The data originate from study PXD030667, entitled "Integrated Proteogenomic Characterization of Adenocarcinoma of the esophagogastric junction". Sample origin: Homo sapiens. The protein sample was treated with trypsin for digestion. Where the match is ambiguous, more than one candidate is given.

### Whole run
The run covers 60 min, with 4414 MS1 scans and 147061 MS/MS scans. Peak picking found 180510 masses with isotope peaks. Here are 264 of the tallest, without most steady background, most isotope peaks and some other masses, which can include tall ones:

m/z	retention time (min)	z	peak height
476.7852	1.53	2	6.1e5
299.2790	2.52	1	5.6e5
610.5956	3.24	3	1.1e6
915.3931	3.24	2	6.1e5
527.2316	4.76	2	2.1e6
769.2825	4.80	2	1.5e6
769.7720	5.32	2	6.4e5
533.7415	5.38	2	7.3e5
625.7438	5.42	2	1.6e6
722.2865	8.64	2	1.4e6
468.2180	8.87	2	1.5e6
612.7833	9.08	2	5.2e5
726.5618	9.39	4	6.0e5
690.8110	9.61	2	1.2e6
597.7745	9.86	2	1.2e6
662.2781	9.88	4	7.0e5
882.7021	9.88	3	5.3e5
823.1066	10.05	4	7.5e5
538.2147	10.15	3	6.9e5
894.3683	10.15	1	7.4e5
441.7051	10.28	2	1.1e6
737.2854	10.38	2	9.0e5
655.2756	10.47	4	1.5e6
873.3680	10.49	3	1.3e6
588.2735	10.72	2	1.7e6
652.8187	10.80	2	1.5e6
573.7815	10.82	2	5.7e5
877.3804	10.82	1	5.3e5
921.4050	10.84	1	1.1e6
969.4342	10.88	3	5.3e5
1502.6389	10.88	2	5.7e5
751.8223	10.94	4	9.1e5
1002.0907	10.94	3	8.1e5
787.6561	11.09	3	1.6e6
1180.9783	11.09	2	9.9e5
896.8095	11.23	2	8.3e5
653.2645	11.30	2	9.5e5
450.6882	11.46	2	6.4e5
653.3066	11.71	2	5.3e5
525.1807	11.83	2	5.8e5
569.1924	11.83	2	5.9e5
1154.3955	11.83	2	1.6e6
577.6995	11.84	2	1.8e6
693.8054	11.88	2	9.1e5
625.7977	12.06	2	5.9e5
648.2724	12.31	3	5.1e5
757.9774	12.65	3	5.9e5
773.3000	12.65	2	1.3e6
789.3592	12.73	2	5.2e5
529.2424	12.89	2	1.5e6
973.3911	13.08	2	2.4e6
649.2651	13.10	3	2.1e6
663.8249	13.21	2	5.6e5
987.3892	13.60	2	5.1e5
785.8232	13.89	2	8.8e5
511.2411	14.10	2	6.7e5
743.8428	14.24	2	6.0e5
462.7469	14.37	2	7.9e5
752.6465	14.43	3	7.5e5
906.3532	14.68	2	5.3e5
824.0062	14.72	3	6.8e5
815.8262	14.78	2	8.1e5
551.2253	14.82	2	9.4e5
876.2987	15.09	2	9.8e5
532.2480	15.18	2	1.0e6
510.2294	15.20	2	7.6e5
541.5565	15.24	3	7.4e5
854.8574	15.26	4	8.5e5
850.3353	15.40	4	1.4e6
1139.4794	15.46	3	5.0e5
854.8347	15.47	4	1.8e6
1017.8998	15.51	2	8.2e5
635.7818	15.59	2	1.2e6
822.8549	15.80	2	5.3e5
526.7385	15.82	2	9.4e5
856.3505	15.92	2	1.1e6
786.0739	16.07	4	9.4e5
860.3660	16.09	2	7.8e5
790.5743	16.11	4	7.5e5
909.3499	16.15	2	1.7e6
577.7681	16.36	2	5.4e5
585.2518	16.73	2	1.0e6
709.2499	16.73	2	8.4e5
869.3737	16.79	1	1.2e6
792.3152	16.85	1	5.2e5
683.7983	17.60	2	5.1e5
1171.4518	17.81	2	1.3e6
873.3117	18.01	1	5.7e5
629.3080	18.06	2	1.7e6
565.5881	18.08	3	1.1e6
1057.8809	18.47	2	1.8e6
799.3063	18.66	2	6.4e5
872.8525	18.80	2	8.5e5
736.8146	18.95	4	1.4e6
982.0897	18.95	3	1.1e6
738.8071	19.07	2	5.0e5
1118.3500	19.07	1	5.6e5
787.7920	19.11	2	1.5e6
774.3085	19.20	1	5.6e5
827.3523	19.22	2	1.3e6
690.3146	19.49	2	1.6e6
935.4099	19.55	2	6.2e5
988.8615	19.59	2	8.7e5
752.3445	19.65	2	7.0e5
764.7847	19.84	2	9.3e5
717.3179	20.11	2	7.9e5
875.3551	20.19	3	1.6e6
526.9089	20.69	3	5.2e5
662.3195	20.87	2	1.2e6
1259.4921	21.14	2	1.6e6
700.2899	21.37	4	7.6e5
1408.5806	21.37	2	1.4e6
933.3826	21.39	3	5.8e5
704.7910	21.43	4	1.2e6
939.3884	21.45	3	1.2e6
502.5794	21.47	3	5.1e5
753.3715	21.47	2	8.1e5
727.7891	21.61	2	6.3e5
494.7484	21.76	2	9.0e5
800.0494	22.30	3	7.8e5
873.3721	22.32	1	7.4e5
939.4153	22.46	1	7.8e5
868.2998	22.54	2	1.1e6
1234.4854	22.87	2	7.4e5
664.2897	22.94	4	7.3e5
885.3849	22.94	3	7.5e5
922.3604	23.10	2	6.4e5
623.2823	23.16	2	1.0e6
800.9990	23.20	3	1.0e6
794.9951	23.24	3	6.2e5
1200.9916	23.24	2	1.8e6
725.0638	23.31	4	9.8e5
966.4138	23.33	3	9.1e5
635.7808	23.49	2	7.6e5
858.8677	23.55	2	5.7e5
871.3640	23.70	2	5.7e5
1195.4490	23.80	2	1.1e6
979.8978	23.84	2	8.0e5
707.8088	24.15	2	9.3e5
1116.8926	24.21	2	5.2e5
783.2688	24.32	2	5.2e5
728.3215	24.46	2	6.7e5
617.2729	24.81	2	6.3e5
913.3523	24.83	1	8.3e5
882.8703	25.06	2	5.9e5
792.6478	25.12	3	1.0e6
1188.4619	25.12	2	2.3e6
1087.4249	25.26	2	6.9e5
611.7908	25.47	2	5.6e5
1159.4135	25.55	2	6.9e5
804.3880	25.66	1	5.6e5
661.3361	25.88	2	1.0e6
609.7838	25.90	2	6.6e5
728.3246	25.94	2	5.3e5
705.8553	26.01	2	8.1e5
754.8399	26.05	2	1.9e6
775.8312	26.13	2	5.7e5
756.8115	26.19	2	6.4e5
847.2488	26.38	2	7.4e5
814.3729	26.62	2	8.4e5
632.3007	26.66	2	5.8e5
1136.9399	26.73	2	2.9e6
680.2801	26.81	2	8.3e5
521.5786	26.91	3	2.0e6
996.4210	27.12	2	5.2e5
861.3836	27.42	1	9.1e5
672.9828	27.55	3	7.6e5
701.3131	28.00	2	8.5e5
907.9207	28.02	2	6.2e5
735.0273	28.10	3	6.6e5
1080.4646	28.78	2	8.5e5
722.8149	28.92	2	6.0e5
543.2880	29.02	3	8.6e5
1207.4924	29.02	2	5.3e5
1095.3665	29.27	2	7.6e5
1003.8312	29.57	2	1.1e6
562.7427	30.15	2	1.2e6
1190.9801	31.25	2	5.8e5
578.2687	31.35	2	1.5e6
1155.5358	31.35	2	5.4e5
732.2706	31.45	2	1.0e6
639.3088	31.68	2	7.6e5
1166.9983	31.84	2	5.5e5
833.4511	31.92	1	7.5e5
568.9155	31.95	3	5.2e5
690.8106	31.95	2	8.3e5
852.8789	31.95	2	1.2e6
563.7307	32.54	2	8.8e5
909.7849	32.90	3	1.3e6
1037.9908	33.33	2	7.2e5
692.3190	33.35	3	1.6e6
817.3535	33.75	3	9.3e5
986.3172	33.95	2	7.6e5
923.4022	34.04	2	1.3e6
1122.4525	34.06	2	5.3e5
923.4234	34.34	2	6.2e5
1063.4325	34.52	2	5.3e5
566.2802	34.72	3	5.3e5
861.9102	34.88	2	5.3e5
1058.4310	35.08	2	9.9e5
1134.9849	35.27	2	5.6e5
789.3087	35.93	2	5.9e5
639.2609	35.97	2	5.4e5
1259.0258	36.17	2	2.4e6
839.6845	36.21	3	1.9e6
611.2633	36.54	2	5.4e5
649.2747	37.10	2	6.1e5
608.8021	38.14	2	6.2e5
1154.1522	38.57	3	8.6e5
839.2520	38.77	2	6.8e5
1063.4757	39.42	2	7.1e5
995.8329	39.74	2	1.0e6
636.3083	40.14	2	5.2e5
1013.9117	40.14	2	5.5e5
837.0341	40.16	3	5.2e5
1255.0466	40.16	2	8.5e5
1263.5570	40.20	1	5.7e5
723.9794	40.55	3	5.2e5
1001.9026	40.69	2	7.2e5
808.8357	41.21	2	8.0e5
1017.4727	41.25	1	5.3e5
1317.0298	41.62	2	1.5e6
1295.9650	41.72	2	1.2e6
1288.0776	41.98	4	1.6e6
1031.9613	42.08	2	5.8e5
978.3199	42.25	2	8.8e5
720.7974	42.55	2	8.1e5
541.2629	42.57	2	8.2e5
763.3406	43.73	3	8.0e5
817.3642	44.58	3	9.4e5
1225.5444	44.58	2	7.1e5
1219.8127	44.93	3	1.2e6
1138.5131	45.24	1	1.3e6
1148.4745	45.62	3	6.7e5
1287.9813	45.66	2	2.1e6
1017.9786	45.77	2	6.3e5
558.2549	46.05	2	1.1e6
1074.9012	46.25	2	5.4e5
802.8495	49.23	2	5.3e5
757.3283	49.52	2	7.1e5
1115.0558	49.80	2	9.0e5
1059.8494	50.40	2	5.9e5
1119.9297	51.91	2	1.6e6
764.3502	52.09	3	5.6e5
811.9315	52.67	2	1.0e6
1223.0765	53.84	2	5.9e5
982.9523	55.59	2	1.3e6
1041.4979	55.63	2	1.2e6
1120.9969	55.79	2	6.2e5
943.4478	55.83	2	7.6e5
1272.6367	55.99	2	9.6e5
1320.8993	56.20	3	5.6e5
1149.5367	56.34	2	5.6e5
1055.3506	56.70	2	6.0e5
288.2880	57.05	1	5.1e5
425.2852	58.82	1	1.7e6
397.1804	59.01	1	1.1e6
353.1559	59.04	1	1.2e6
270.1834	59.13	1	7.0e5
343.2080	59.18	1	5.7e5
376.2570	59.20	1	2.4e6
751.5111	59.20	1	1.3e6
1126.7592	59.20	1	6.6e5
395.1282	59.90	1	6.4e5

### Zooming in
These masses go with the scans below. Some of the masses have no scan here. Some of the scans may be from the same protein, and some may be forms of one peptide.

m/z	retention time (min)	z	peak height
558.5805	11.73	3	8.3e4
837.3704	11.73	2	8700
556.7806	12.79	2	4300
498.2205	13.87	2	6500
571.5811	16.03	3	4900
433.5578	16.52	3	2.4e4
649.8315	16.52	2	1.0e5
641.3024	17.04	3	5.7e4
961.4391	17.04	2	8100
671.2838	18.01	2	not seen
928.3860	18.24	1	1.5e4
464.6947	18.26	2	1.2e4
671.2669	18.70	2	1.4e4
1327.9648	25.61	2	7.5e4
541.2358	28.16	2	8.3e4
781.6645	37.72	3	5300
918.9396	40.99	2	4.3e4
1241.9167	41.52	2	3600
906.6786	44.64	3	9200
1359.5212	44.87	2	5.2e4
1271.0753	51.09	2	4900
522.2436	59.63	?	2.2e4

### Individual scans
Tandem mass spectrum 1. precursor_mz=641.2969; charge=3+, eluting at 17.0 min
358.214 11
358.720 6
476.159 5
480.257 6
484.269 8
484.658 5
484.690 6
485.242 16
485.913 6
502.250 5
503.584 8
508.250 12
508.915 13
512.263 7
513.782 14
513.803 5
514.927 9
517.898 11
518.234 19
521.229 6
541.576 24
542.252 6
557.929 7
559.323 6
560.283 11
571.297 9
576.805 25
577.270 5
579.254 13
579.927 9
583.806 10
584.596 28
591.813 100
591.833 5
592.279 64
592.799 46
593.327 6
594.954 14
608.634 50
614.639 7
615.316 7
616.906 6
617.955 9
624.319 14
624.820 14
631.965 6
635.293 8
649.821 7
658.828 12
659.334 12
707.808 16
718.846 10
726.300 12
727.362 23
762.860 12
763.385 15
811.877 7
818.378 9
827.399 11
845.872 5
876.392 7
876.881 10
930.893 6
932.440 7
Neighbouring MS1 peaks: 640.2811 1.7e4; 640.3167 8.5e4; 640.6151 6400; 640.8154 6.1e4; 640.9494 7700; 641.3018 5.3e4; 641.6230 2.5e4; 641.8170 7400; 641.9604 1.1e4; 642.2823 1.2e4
Best match: AVEAHS(+79.97)GASTTDSSLRPR
Certainty: favoured, 80%
Protein: Sphingosine 1-phosphate receptor 4 (S1PR4, O95977), if the peptide is right
Interpreted peaks: p-H3PO4(3+) (608.63), y16(3+) (584.60), y15(3+) (541.58), y14-H3PO4(2+) (727.36), y13(2+) (707.81), y12(2+)+i (624.82), y12(2+) (624.32), b5 (508.25), y13-H3PO4(2+)+i (659.33), y13-H3PO4(2+) (658.83), y6(2+) (358.21), y10(2+) (560.28), y16-H3PO4(2+) (827.40), p-H2O(3+) (635.29), y12-H2O(2+) (615.32), y15(2+) (811.88), y16(2+) (876.39), a5 (480.26), b6-H3PO4 (577.27)

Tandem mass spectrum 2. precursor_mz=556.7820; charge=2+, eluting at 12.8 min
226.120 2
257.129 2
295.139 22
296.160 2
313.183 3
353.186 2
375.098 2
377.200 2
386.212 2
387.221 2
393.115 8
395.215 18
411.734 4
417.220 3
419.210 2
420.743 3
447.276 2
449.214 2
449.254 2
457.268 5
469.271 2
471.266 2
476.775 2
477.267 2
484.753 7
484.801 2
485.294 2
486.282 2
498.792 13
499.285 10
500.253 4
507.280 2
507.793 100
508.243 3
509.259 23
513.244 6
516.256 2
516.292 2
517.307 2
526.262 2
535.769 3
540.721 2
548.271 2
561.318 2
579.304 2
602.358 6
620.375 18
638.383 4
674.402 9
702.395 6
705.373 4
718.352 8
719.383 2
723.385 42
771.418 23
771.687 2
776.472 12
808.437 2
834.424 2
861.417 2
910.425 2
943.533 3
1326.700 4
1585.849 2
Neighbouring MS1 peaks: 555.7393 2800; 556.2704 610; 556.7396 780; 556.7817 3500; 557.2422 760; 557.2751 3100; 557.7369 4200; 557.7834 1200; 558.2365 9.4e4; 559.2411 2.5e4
Best match: THRPPLS(+79.97)PK
Certainty: secure, 99%
Protein: Ribonucleoprotein PTB-binding 1 (RAVER1, Q8IY67)
Interpreted peaks: p-H3PO4(2+) (507.79), b7-H3PO4 (771.42), y6-H3PO4 (620.38), b3 (395.22), y7-H3PO4 (776.47), y6 (718.35), b6 (702.40), y8-H3PO4(2+) (457.27), y3-H3PO4 (313.18), b3-H2O (377.20), p-NH3(2+) (548.27), b7-H3PO4(2+) (386.21)

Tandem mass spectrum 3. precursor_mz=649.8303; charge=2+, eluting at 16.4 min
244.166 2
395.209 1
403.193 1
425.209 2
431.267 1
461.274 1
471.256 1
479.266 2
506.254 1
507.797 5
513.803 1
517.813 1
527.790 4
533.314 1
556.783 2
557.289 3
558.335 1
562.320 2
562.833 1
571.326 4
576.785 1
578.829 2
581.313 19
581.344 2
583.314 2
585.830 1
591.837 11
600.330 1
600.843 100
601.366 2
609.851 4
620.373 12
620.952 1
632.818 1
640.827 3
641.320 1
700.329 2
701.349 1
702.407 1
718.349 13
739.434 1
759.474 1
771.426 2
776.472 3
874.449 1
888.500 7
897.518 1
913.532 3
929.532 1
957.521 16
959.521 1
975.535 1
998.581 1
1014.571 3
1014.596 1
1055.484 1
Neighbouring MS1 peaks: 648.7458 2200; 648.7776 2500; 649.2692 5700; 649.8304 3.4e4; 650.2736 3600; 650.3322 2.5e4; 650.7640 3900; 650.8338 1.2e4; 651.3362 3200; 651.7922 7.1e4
Against scan 2, this peptide measures about 186.10 Da heavier. The peaks in common include scan 2's y6. Moved by the same mass: scan 2's b3 to 581.31 (b5 here), b6 to 888.50 (b8 here).
Best match: SVTHRPPLS(+79.97)PK
Certainty: secure, 99%
Protein: Ribonucleoprotein PTB-binding 1 (RAVER1, Q8IY67)
Interpreted peaks: p-H3PO4(2+) (600.84), b5 (581.31), b9-H3PO4 (957.52), y6 (718.35), y6-H3PO4 (620.37), b8 (888.50), y9-H3PO4(2+) (507.80), b10-H3PO4(2+) (527.79), p-H2O(2+) (640.83), y8-H3PO4 (913.53), y7-H3PO4 (776.47), y2 (244.17), b4 (425.21), y6-H2O (700.33), b9-H3PO4(2+) (479.27), y9(2+) (556.78), y7 (874.45), y9-H3PO4 (1014.60), b9 (1055.48), p-NH3(2+) (641.32), b10(2+) (576.79), y8(2+) (506.25)

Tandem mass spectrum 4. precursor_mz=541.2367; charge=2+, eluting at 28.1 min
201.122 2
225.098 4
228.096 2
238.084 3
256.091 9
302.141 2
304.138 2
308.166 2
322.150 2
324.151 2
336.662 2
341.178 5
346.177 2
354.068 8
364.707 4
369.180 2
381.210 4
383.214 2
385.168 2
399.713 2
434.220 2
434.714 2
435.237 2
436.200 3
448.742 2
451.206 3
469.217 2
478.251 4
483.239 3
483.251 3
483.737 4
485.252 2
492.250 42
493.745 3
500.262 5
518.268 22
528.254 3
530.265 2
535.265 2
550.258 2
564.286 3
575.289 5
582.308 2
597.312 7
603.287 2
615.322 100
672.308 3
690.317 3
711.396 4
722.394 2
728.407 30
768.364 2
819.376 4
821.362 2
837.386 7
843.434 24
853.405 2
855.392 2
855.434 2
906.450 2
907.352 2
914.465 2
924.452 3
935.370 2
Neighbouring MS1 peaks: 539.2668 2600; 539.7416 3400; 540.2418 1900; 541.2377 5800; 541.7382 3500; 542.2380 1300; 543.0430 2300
Best match: S(+79.97)ADLPHSFK
Certainty: secure, 99%
Protein: FYVE, RhoGEF and PH domain-containing protein 4 (FGD4, Q96M96)
Interpreted peaks: y5 (615.32), p-H3PO4(2+) (492.25), y6 (728.41), y7 (843.43), y4 (518.27), b3-H3PO4 (256.09), b3 (354.07), b8-H3PO4 (837.39), y5-H2O (597.31), y4-H2O (500.26), y6(2+) (364.71), y3 (381.21), int(HS) (225.10), b7-H3PO4 (690.32), int(PHS) (322.15), b6-H3PO4 (603.29), int(LPHS) (435.24), int(PHS-H2O) (304.14), y5(2+) (308.17), int(PHSF) (469.22), b4-H3PO4 (369.18), b8 (935.37), y8 (914.47)

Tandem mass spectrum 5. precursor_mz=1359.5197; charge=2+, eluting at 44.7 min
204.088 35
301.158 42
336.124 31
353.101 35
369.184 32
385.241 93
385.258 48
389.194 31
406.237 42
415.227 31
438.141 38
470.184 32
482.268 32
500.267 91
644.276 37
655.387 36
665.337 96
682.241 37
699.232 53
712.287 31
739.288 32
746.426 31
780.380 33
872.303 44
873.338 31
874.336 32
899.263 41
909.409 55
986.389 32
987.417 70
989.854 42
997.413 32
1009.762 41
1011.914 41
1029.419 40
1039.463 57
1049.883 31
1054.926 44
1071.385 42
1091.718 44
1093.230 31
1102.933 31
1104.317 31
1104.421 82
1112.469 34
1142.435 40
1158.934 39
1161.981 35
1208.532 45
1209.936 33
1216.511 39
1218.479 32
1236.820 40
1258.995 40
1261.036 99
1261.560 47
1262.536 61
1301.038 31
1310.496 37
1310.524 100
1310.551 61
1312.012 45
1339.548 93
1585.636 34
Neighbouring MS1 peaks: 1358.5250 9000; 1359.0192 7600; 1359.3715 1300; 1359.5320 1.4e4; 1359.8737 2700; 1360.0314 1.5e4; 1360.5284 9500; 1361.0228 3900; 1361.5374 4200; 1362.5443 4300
Best match: S(+79.97)TVEEDNDSGGFDALDLDDDSHER
Certainty: uncertain, 60%
Protein: Caspase recruitment domain-containing protein 11 (CARD11, Q9BXL7), if the peptide is right
Interpreted peaks: p-H3PO4(2+) (1310.52), y22-H2O(2+) (1216.51), b22-H3PO4(2+) (1158.93), y7+i (874.34), y7 (873.34), y20-NH3(2+) (1102.93)

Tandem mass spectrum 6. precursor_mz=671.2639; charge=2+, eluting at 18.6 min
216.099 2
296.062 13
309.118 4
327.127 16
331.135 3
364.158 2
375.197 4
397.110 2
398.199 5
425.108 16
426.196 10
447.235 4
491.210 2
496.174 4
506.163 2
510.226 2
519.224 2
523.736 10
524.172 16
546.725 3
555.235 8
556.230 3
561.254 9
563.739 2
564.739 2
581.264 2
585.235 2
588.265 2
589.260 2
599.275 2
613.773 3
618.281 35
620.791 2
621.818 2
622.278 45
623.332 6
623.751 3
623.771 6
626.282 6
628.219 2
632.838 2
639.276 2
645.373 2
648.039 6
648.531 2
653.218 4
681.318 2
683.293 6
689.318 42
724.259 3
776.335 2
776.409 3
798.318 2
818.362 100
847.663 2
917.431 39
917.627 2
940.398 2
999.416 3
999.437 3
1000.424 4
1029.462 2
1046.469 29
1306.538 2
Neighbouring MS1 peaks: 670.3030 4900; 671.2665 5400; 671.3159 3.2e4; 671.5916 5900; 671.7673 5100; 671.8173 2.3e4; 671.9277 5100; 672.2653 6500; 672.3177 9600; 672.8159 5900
Best match: S(+79.97)GAEVEAGDAAER
Certainty: secure, 99%
Protein: Ribonucleoprotein PTB-binding 1 (RAVER1, Q8IY67)
Interpreted peaks: y8 (818.36), p-H3PO4(2+) (622.28), y7 (689.32), y9 (917.43), y6 (618.28), y10 (1046.47), b4 (425.11), b4-H3PO4 (327.13), b5 (524.17), b3 (296.06), b5-H3PO4 (426.20), y10(2+) (523.74), y5 (561.25), b6-H3PO4 (555.24), b8-H3PO4 (683.29), b7-H3PO4 (626.28), a5 (496.17), y3 (375.20), b6 (653.22), b7 (724.26), a4 (397.11), b11-H3PO4 (940.40), b5-H2O (506.16), b9-H3PO4 (798.32), y10-NH3 (1029.46)

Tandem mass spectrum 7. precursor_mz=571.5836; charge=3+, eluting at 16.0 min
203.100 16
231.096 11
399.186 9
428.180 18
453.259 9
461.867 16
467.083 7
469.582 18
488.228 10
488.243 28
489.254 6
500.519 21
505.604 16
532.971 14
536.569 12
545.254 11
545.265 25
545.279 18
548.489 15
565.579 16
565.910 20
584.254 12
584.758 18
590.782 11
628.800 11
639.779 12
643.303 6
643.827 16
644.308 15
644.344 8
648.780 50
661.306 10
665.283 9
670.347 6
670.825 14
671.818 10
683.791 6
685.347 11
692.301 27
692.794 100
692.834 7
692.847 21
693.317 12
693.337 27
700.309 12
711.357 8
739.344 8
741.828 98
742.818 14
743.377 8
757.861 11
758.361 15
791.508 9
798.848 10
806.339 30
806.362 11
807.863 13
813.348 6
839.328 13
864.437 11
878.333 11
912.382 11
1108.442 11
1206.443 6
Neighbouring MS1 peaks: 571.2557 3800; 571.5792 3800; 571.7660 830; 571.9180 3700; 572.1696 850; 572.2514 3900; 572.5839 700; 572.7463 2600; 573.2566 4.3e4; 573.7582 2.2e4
Best match: TEVSETARPSS(+79.97)PDTR
Certainty: probable, 85%
Lower-ranked matches: TEVSETARPS(+79.97)SPDTR [outside chance, 15%]
Protein: Zinc finger BED domain-containing protein 4 (ZBED4, O75132)
Interpreted peaks (top candidate): y13(2+) (741.83), y11(2+) (648.78), y4 (488.24), y12(2+) (692.30), y13-H3PO4(2+) (692.85), p-NH3(3+) (565.91), y12(3+) (461.87), a2 (203.10), p-H2O(3+) (565.58), y6-H3PO4 (644.31), y7 (839.33), b7-H2O (700.31), y11-H2O(2+) (639.78), y10(2+) (584.25), b2 (231.10), y14(2+) (806.36), b4-H2O (399.19), y12-H3PO4(2+) (643.30), y12-NH3(2+) (683.79)

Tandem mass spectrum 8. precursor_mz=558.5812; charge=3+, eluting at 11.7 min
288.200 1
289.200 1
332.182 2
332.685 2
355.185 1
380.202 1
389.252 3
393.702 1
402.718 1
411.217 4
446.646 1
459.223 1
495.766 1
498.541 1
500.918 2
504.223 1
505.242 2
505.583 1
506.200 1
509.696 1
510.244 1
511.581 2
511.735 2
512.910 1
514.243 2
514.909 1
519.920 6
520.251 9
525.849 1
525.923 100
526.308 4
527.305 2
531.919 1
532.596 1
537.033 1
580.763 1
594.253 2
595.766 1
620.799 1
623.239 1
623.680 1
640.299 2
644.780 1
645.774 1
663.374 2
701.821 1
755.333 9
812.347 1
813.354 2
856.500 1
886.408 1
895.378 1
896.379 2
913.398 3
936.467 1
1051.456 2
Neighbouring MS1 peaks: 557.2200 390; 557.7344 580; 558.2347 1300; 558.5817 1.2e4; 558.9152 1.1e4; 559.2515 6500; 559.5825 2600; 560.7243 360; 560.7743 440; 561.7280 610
Best match: GS(+79.97)REEVDGTHHTLR
Certainty: secure, 99%
Protein: Caspase recruitment domain-containing protein 11 (CARD11, Q9BXL7)
Interpreted peaks: p-H3PO4(3+) (525.92), b7-H3PO4 (755.33), y4 (526.31), y7(2+) (411.22), b9-H3PO4 (913.40), y3 (389.25), y5 (663.37), b11-H3PO4(2+) (594.25), y5(2+) (332.18), b6-H3PO4 (640.30), b12-H3PO4(2+) (644.78), y8 (936.47), b9(2+) (506.20), b8-H3PO4 (812.35), y2 (288.20)

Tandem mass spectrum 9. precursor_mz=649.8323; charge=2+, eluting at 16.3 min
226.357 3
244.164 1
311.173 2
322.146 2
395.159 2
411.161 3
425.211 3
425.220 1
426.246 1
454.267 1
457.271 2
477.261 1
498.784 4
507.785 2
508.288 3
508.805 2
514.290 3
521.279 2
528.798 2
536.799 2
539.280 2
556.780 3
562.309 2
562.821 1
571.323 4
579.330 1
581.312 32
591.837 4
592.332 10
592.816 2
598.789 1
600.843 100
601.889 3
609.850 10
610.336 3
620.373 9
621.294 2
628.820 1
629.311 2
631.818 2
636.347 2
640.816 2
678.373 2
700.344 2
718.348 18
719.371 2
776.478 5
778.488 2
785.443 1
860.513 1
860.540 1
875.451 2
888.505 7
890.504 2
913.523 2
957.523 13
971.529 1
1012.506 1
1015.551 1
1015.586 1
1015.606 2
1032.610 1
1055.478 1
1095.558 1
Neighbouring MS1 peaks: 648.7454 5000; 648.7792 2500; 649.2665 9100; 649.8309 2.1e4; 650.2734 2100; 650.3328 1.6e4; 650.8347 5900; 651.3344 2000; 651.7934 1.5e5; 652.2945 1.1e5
Same precursor as scan 3 and at about the same time. The peaks in common include scan 3's b4, b5, b8, y2, y6 and y9(2+).
Best match: SVTHRPPLS(+79.97)PK
Certainty: secure, 99%
Protein: Ribonucleoprotein PTB-binding 1 (RAVER1, Q8IY67)
Interpreted peaks: p-H3PO4(2+) (600.84), b5 (581.31), y6 (718.35), b9-H3PO4 (957.52), y6-H3PO4 (620.37), b8 (888.51), y7-H3PO4 (776.48), y3 (411.16), b4 (425.21), y9(2+) (556.78), y6-H2O (700.34), y8-H3PO4 (913.52), y8-H3PO4(2+) (457.27), y5 (621.29), y2 (244.16)

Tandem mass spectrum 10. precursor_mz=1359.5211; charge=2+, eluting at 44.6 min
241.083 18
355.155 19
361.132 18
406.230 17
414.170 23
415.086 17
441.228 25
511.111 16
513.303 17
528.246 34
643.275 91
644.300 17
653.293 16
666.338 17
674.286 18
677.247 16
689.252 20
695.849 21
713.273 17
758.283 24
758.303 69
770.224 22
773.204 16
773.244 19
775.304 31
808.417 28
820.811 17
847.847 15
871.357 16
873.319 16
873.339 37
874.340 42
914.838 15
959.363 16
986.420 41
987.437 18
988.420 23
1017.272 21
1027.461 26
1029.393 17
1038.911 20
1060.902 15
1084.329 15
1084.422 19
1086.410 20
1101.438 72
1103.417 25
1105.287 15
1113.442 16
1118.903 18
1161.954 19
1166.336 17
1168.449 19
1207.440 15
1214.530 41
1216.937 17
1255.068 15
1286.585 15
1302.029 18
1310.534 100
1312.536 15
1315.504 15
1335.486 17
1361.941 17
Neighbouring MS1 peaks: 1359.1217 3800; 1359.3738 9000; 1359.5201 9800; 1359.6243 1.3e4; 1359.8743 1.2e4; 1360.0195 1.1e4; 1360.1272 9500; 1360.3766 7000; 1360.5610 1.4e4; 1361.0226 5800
Best match: STVEEDNDS(+79.97)GGFDALDLDDDSHER
Certainty: favoured, 65%
Lower-ranked matches: S(+79.97)TVEEDNDSGGFDALDLDDDSHER [outside chance, 30%]
Protein: Caspase recruitment domain-containing protein 11 (CARD11, Q9BXL7)
Interpreted peaks (top candidate): p-H3PO4(2+) (1310.53), y5 (643.28), y9 (1101.44), y6 (758.30), y10 (1214.53), y8 (986.42), y7 (873.34), y4 (528.25), b7 (775.30), y3 (441.23), b7-NH3 (758.28), y9-NH3 (1084.42), y18(2+) (1029.39), b13-H3PO4 (1335.49), b8-NH3 (873.32), b9-H3PO4 (959.36), y21-NH3(2+) (1207.44), y16(2+) (914.84)

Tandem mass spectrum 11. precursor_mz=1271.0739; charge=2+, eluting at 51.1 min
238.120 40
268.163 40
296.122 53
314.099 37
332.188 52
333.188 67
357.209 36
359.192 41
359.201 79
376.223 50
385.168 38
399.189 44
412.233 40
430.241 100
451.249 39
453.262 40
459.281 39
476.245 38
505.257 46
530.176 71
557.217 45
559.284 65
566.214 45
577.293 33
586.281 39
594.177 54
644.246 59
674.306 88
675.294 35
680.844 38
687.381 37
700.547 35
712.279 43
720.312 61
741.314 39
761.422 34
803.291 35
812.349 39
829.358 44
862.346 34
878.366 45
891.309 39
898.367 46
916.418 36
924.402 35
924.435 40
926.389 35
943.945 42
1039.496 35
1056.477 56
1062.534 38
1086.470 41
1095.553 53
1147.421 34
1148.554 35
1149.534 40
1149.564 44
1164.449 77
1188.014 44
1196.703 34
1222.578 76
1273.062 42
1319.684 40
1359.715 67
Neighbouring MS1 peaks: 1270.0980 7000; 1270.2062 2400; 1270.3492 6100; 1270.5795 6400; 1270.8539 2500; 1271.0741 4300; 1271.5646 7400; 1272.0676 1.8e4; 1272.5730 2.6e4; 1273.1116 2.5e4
Best match: APS(+79.97)EEDSLSSVPISPYKDEPWK
Certainty: outside chance, 25%
Lower-ranked matches: APSEEDSLSS(+79.97)VPISPYKDEPWK [outside chance, 25%]; APSEEDSLS(+79.97)SVPISPYKDEPWK [outside chance, 25%]; APSEEDS(+79.97)LSSVPISPYKDEPWK [outside chance, 10%]
Protein: Small ribosomal subunit protein mS40 (MRPS18B, Q9Y676), if the peptide is right
Interpreted peaks (top candidate): y3 (430.24), y5 (674.31), b11-H2O (1164.45), y11 (1359.72), y2 (333.19), y4 (559.28), b19(2+) (1056.48), b5 (594.18), b9-H3PO4 (898.37), y9 (1149.56), y3-H2O (412.23), b3-H3PO4 (238.12), b8-H2O (891.31), int(SPYK) (476.25), y8 (1062.53)

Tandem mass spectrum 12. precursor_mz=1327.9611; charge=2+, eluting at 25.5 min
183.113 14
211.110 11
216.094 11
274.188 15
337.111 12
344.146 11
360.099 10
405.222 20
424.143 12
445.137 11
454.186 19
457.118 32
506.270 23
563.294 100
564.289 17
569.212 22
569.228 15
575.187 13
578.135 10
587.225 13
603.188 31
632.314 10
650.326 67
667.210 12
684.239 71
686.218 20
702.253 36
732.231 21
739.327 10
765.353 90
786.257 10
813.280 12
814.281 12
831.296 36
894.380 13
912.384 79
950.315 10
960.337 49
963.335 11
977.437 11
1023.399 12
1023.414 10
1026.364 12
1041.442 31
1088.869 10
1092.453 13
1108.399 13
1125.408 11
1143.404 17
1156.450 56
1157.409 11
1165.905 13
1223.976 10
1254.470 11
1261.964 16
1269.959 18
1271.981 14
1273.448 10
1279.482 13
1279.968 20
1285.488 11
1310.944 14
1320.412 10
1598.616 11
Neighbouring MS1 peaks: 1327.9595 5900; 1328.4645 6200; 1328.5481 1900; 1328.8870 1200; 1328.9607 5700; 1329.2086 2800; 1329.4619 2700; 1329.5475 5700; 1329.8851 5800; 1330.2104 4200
Best match: EVDQDDEENS(+79.97)EEDEM(+15.99)DSGTMVR
Certainty: secure, 99%
Protein: Serine/threonine-protein kinase 4 (STK4, Q13043)
Interpreted peaks: y5 (563.29), y7 (765.35), y8 (912.38), b6-H2O (684.24), y6 (650.33), y10 (1156.45), b8 (960.34), b7 (831.30), b6 (702.25), y9 (1041.44), y4 (506.27), b5-H2O (569.21), y3 (405.22), b4-H2O (454.19), b10-H3PO4 (1143.40), y2 (274.19), b5 (587.23), y10-CH4SO (1092.45), y8-H2O (894.38), b7-H2O (813.28), b7-NH3 (814.28), b2-H2O (211.11), b3 (344.15), y11 (1285.49), int(DDE) (360.10), y6-H2O (632.31), y9-H2O (1023.41)

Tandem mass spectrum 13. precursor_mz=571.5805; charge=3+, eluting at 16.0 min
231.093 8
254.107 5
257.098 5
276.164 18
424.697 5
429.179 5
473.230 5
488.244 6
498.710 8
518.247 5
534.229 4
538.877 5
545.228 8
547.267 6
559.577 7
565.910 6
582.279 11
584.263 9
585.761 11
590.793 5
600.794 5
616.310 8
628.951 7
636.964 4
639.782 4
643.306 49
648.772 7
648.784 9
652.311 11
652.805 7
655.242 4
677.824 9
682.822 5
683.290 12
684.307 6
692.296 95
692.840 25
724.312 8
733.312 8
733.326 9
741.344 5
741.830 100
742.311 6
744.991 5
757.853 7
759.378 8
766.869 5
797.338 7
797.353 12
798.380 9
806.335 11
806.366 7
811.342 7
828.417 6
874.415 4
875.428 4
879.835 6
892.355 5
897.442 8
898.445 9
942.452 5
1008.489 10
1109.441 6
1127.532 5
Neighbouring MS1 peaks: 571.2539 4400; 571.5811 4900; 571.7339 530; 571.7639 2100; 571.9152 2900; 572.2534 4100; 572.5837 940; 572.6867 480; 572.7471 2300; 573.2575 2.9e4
The same precursor as scan 7 and at about the same time. Recurring here: scan 7's y4, y10(2+), y11(2+), y12(2+), y13(2+) and y14(2+).
Best match: TEVSETARPSS(+79.97)PDTR
Certainty: probable, 95%
Lower-ranked matches: TEVSETARPS(+79.97)SPDTR [outside chance, 5%]
Protein: Zinc finger BED domain-containing protein 4 (ZBED4, O75132)
Interpreted peaks (top candidate): y13(2+) (741.83), y12(2+) (692.30), y12-H3PO4(2+) (643.31), y13-H3PO4(2+) (692.84), y2 (276.16), y12-H2O(2+) (683.29), y14-H2O(2+) (797.35), y13-NH3(2+) (733.33), y8-H3PO4+i (898.45), y10(2+) (584.26), y11(2+) (648.78), y8-H3PO4 (897.44), y14(2+) (806.37), p-NH3(3+) (565.91), y4 (488.24), y7-H3PO4 (741.34), b11-H3PO4 (1127.53), y5 (655.24), y11-H2O(2+) (639.78), b8 (874.42)

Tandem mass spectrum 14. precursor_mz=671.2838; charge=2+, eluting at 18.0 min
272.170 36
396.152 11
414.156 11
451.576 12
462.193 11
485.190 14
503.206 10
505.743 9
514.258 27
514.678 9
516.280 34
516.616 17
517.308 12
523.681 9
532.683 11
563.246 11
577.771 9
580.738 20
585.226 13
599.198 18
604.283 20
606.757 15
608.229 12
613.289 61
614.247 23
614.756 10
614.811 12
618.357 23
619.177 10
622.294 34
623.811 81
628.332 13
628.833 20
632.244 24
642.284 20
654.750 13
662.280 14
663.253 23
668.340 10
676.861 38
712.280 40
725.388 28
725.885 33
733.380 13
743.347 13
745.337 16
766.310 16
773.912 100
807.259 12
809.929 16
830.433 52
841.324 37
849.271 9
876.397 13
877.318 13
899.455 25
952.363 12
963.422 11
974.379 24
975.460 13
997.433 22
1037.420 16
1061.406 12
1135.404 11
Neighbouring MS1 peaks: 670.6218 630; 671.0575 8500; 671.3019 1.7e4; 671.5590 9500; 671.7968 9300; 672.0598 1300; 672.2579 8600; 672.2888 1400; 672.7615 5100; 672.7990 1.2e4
Best match: ESQS(+79.97)PDTTIQR
Certainty: secure, 99%
Protein: Transportin-1 (TNPO1, Q92973)
Interpreted peaks: y7 (830.43), p-H3PO4(2+) (622.29), y9-H3PO4(2+) (514.26), y8-H3PO4 (899.46), y5 (618.36), y8 (997.43), y10(2+) (606.76), p-H2O(2+) (662.28), y6 (733.38), y4 (517.31), b7-H2O (807.26), b4-H3PO4 (414.16), y9(2+) (563.25)

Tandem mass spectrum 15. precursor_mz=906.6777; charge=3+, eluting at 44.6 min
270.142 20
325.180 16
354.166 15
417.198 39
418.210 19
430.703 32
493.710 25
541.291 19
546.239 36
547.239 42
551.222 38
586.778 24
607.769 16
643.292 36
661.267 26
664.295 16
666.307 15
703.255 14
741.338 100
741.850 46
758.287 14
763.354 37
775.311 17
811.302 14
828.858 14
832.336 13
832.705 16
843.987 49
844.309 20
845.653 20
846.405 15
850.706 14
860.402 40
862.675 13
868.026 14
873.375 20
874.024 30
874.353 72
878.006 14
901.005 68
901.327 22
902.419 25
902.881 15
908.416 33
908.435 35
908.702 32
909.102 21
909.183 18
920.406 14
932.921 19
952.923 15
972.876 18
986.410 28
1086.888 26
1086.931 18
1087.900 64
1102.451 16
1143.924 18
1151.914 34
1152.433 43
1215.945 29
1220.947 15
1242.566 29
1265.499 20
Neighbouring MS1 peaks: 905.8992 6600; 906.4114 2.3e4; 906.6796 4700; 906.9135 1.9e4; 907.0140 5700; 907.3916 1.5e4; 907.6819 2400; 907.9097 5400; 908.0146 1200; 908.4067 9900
Best match: STVEEDNDS(+79.97)GGFDALDLDDDSHER
Certainty: probable, 90%
Protein: Caspase recruitment domain-containing protein 11 (CARD11, Q9BXL7)
Interpreted peaks: p-H3PO4(3+)+i (874.35), p-NH3(3+) (901.01), y22(3+) (843.99), b4 (417.20), y9(2+) (551.22), b5 (546.24), y5 (643.29), p-H3PO4(3+) (874.02), y21(2+) (1215.95), y8 (986.41), b6 (661.27), y19(2+) (1086.89), y8(2+) (493.71), y22(2+) (1265.50), b3-H2O (270.14), b7 (775.31), y20-H3PO4(2+) (1102.45), y10(2+) (607.77), b7-NH3 (758.29)

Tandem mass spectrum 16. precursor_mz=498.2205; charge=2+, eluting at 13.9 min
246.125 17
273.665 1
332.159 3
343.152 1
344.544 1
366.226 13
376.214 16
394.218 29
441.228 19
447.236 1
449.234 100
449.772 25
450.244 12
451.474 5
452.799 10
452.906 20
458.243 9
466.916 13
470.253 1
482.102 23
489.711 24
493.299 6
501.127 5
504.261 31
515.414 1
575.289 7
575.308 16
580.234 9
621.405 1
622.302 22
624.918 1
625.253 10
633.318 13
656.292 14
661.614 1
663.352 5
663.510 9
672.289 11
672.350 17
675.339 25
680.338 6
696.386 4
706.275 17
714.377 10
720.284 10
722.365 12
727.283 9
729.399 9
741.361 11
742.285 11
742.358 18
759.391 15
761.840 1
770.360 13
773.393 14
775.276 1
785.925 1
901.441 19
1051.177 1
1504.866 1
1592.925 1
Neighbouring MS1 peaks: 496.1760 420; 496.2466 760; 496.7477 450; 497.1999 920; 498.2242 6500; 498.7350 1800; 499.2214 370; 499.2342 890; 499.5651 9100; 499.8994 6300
Best match: RPS(+79.97)APMTR
Certainty: favoured, 80%
Protein: Tubulin polyglutamylase complex subunit 1 (TPGS1, Q6ZTW0), if the peptide is right
Interpreted peaks: p-H3PO4(2+) (449.23), y4 (504.26), b4-H3PO4 (394.22), p-NH3(2+) (489.71), b6-H3PO4 (622.30), y6 (742.29), y7-H3PO4 (741.36), b6 (720.28), y5 (575.29)

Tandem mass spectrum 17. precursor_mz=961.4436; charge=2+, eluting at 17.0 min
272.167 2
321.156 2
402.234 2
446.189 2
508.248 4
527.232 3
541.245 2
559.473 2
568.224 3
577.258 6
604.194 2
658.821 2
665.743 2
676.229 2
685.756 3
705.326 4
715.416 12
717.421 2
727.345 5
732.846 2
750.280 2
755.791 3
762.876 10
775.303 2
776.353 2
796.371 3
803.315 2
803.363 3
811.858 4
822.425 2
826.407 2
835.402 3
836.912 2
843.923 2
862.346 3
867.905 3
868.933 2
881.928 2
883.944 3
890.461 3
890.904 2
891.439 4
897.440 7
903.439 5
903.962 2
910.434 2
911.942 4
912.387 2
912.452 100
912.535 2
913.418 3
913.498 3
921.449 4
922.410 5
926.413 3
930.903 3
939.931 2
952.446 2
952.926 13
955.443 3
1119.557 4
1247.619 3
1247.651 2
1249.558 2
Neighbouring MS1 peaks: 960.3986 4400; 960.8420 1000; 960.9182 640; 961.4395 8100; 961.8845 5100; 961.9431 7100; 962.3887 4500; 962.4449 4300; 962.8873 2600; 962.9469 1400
Best match: AVEAHS(+79.97)GASTTDSSLRPR
Certainty: probable, 90%
Protein: Sphingosine 1-phosphate receptor 4 (S1PR4, O95977)
Interpreted peaks: p-H3PO4(2+) (912.45), p-NH3(2+) (952.93), y6 (715.42), y15-H3PO4(2+) (762.88), b6-H3PO4 (577.26), y14-H3PO4(2+) (727.35), y15(2+) (811.86), b8-H3PO4 (705.33), b5 (508.25), y10 (1119.56), y12 (1247.62), y8-H2O (913.50), y15-NH3(2+) (803.36), p-H2O(2+) (952.45), y13-H3PO4(2+) (658.82), y14(2+) (776.35), y2 (272.17), a8 (775.30), b8 (803.32)

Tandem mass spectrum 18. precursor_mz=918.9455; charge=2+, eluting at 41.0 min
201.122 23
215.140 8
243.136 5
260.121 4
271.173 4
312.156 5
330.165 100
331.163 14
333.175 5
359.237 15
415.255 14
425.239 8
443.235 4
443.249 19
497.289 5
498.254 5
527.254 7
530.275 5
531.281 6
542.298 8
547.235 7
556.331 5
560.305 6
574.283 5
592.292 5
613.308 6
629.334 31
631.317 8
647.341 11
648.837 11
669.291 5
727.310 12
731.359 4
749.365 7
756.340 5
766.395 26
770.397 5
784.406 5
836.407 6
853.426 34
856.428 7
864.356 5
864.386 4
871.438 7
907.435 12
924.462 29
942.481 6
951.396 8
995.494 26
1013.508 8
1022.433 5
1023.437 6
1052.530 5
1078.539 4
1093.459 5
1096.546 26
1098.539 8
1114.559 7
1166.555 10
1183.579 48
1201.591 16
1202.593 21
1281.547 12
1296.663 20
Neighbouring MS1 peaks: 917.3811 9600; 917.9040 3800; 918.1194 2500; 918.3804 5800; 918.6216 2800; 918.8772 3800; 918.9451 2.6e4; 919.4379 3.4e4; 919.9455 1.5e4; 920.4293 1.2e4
Best match: SLEIISTAASHSNS(+79.97)AIR
Certainty: favoured, 75%
Lower-ranked matches: SLEIISTAASHS(+79.97)NSAIR [outside chance, 20%]
Protein: FYVE, RhoGEF and PH domain-containing protein 4 (FGD4, Q96M96)
Interpreted peaks (top candidate): b3 (330.17), y12-H3PO4 (1183.58), y8-H3PO4 (853.43), y6-H3PO4 (629.33), y9-H3PO4 (924.46), y11-H3PO4 (1096.55), y7-H3PO4 (766.40), y10-H3PO4 (995.49), b2 (201.12), y13-H3PO4 (1296.66), b4 (443.25), y3 (359.24), a4 (415.26), y6 (727.31), y12 (1281.55), y13-H3PO4(2+) (648.84), y5-H3PO4 (542.30), b4-H2O (425.24), y8 (951.40), y10(2+) (547.24), y9+i (1023.44), y10 (1093.46), y9 (1022.43), y7 (864.36), y10-H3PO4(2+) (498.25), b3-H2O (312.16), y12-H3PO4(2+) (592.29), b5 (556.33), int(STA) (260.12), y2-NH3 (271.17)

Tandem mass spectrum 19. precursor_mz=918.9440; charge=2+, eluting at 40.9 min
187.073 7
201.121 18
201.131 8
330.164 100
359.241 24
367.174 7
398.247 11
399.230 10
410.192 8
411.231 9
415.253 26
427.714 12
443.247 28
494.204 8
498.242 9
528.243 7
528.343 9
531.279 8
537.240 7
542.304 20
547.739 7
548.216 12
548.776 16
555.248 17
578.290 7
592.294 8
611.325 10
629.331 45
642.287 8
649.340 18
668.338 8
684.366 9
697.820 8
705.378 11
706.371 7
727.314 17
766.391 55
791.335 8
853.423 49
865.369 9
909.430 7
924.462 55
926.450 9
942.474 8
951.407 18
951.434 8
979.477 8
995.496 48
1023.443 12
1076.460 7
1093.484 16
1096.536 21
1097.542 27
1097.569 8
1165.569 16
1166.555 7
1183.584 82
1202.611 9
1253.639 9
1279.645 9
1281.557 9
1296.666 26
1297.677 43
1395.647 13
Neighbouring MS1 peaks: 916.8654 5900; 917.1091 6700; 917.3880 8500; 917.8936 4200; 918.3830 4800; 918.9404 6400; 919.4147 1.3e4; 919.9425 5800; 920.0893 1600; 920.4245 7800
Best match: SLEIISTAASHSNS(+79.97)AIR
Certainty: probable, 95%
Protein: FYVE, RhoGEF and PH domain-containing protein 4 (FGD4, Q96M96)
Interpreted peaks: b3 (330.16), y12-H3PO4 (1183.58), y9-H3PO4 (924.46), y7-H3PO4 (766.39), y8-H3PO4 (853.42), y10-H3PO4 (995.50), y6-H3PO4 (629.33), b4 (443.25), y11-H3PO4+i (1097.54), y13-H3PO4 (1296.67), a4 (415.25), y3 (359.24), y11-H3PO4 (1096.54), y5-H3PO4 (542.30), y8 (951.41), b2 (201.12), y6 (727.31), y10 (1093.48), y11-H3PO4(2+) (548.78), y14-H3PO4(2+) (705.38), y12 (1281.56), y12-H3PO4(2+) (592.29), y13(2+) (697.82), int(AASH) (367.17), y10-NH3 (1076.46)

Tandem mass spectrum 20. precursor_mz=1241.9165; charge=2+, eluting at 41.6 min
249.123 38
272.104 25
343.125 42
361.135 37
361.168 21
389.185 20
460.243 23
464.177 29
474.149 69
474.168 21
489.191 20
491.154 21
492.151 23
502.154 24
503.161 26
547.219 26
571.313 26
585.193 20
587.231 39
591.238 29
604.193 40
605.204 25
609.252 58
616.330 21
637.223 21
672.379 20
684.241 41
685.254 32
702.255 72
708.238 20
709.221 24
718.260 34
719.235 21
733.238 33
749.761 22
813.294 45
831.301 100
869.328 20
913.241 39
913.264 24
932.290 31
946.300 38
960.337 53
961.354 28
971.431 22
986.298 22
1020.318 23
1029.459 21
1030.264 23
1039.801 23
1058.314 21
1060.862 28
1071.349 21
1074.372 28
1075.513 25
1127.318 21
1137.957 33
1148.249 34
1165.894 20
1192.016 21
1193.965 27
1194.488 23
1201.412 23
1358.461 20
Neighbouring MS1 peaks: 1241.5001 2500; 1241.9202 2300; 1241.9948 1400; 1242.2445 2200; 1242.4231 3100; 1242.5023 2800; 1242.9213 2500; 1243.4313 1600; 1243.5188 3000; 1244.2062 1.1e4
Against scan 12, the neutral mass is about 172.09 Da lighter. The peaks in common include that scan's b5, b6, b7 and b8.
Best match: EVDQDDEENS(+79.97)EEDEMDSGTMV
Certainty: probable, 85%
Protein: Serine/threonine-protein kinase 4 (STK4, Q13043)
Interpreted peaks: b7 (831.30), b6 (702.26), y6 (609.25), b8 (960.34), b7-H2O (813.29), b6-H2O (684.24), b5 (587.23), y2 (249.12), int(DSGT) (361.14), y6-H2O (591.24), b9 (1074.37), int(EEDE) (503.16), y4-H2O (389.19), y8 (869.33)

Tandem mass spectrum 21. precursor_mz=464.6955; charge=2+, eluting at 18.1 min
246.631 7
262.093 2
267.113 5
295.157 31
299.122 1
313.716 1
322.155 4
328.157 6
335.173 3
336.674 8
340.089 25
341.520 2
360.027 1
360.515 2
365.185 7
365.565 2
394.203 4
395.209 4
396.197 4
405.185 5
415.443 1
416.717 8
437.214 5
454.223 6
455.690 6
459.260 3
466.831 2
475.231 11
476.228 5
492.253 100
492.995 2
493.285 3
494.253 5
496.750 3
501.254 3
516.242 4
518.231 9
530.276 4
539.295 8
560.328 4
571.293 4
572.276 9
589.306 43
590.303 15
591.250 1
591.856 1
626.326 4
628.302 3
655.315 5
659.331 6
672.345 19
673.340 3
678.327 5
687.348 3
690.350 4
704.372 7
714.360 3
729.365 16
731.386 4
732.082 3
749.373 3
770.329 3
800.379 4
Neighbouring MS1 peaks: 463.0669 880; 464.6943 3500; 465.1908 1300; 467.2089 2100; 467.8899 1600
Best match: TGT(+79.97)PPGYR
Certainty: probable, 95%
Protein: Atrophin-1 (ATN1, P54259)
Interpreted peaks: y4 (492.25), y5 (589.31), y5(2+) (295.16), b3 (340.09), y6-H3PO4 (672.35), y7-H3PO4 (729.37), y4-NH3 (475.23), y5-NH3 (572.28), y6-H3PO4(2+) (336.67), y4(2+) (246.63), y7-H3PO4(2+) (365.19), p-H2O(2+) (455.69)

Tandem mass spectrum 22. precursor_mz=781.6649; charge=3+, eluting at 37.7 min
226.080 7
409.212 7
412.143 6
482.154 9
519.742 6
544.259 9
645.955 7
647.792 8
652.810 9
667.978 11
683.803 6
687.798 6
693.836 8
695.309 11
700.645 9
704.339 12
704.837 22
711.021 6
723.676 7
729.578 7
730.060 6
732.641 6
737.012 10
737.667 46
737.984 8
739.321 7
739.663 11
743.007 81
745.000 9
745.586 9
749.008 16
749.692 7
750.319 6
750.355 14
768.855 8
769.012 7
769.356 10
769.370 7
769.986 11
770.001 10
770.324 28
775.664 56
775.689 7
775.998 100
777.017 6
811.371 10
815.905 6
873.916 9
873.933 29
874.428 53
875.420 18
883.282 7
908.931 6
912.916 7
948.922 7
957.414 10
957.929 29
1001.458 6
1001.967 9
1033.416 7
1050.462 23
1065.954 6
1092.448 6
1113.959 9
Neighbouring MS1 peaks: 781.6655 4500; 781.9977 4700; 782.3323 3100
Best match: ENGES(+79.97)PLELEQLDQHHEMK
Certainty: probable, 90%
Protein: FYVE, RhoGEF and PH domain-containing protein 4 (FGD4, Q96M96)
Interpreted peaks: p-NH3(3+) (776.00), p-H2O(3+) (775.66), y14(2+)+i (874.43), y14(2+) (873.93), y17(2+) (1050.46), p-H3PO4(3+) (749.01), y11(2+) (704.34), y12(2+)+i (769.36), y15(2+) (957.41), y4 (544.26), y17-H3PO4(2+)+i (1001.97), y17(3+) (700.65), y12(2+) (768.86), y10(2+) (647.79), y15-NH3(2+) (948.92), b2-H2O (226.08), b17(2+) (1033.42), b4-H2O (412.14), y17-H3PO4(2+) (1001.46)

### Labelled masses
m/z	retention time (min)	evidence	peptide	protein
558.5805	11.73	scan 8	GS(+79.97)REEVDGTHHTLR	CARD11
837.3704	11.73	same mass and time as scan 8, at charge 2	GS(+79.97)REEVDGTHHTLR	CARD11
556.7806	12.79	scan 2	THRPPLS(+79.97)PK	RAVER1
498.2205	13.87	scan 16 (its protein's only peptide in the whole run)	RPS(+79.97)APMTR (uncertain)	TPGS1, if the peptide is right (rests on one peptide)
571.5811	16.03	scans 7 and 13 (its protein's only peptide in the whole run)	TEVSETARPSS(+79.97)PDTR (site uncertain)	ZBED4 (rests on one peptide)
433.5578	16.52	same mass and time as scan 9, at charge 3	SVTHRPPLS(+79.97)PK	RAVER1
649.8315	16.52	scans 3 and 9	SVTHRPPLS(+79.97)PK	RAVER1
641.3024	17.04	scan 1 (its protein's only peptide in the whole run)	AVEAHS(+79.97)GASTTDSSLRPR (uncertain)	S1PR4, if the peptide is right (rests on one peptide)
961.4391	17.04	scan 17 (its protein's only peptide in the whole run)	AVEAHS(+79.97)GASTTDSSLRPR	S1PR4 (rests on one peptide)
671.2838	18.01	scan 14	ESQS(+79.97)PDTTIQR	TNPO1
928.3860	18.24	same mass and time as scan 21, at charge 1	TGT(+79.97)PPGYR	ATN1
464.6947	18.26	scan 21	TGT(+79.97)PPGYR	ATN1
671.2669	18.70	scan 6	S(+79.97)GAEVEAGDAAER	RAVER1
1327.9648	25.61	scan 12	EVDQDDEENS(+79.97)EEDEM(+15.99)DSGTMVR	STK4
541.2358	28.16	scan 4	S(+79.97)ADLPHSFK	FGD4
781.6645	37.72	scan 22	ENGES(+79.97)PLELEQLDQHHEMK	FGD4
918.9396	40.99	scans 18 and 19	SLEIISTAASHSNS(+79.97)AIR	FGD4
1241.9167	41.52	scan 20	EVDQDDEENS(+79.97)EEDEMDSGTMV	STK4
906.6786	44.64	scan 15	STVEEDNDS(+79.97)GGFDALDLDDDSHER	CARD11
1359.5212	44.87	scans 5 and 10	STVEEDNDS(+79.97)GGFDALDLDDDSHER (site uncertain)	CARD11
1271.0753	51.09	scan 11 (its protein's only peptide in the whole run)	APS(+79.97)EEDSLSSVPISPYKDEPWK (only a guess)	MRPS18B, if the peptide is right (rests on one peptide)
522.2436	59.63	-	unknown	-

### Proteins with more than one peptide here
- Scans 2, 3, 6 and 9: 3 peptides of Ribonucleoprotein PTB-binding 1 (RAVER1, Q8IY67). These scans cover residues 6-29 of its 606 residues.
- Scans 4, 18, 19 and 22: 3 peptides of FYVE, RhoGEF and PH domain-containing protein 4 (FGD4, Q96M96). These scans cover residues 182-200, 379-395 and 702-710 of its 766 residues.
- Scans 8, 10 and 15: 2 peptides of Caspase recruitment domain-containing protein 11 (CARD11, Q9BXL7). These scans cover residues 585-608 and 853-866 of its 1154 residues. Scan 5 may belong here too.
- Scans 12 and 20: 2 peptides of Serine/threonine-protein kinase 4 (STK4, Q13043). These scans cover residues 311-332 of its 487 residues.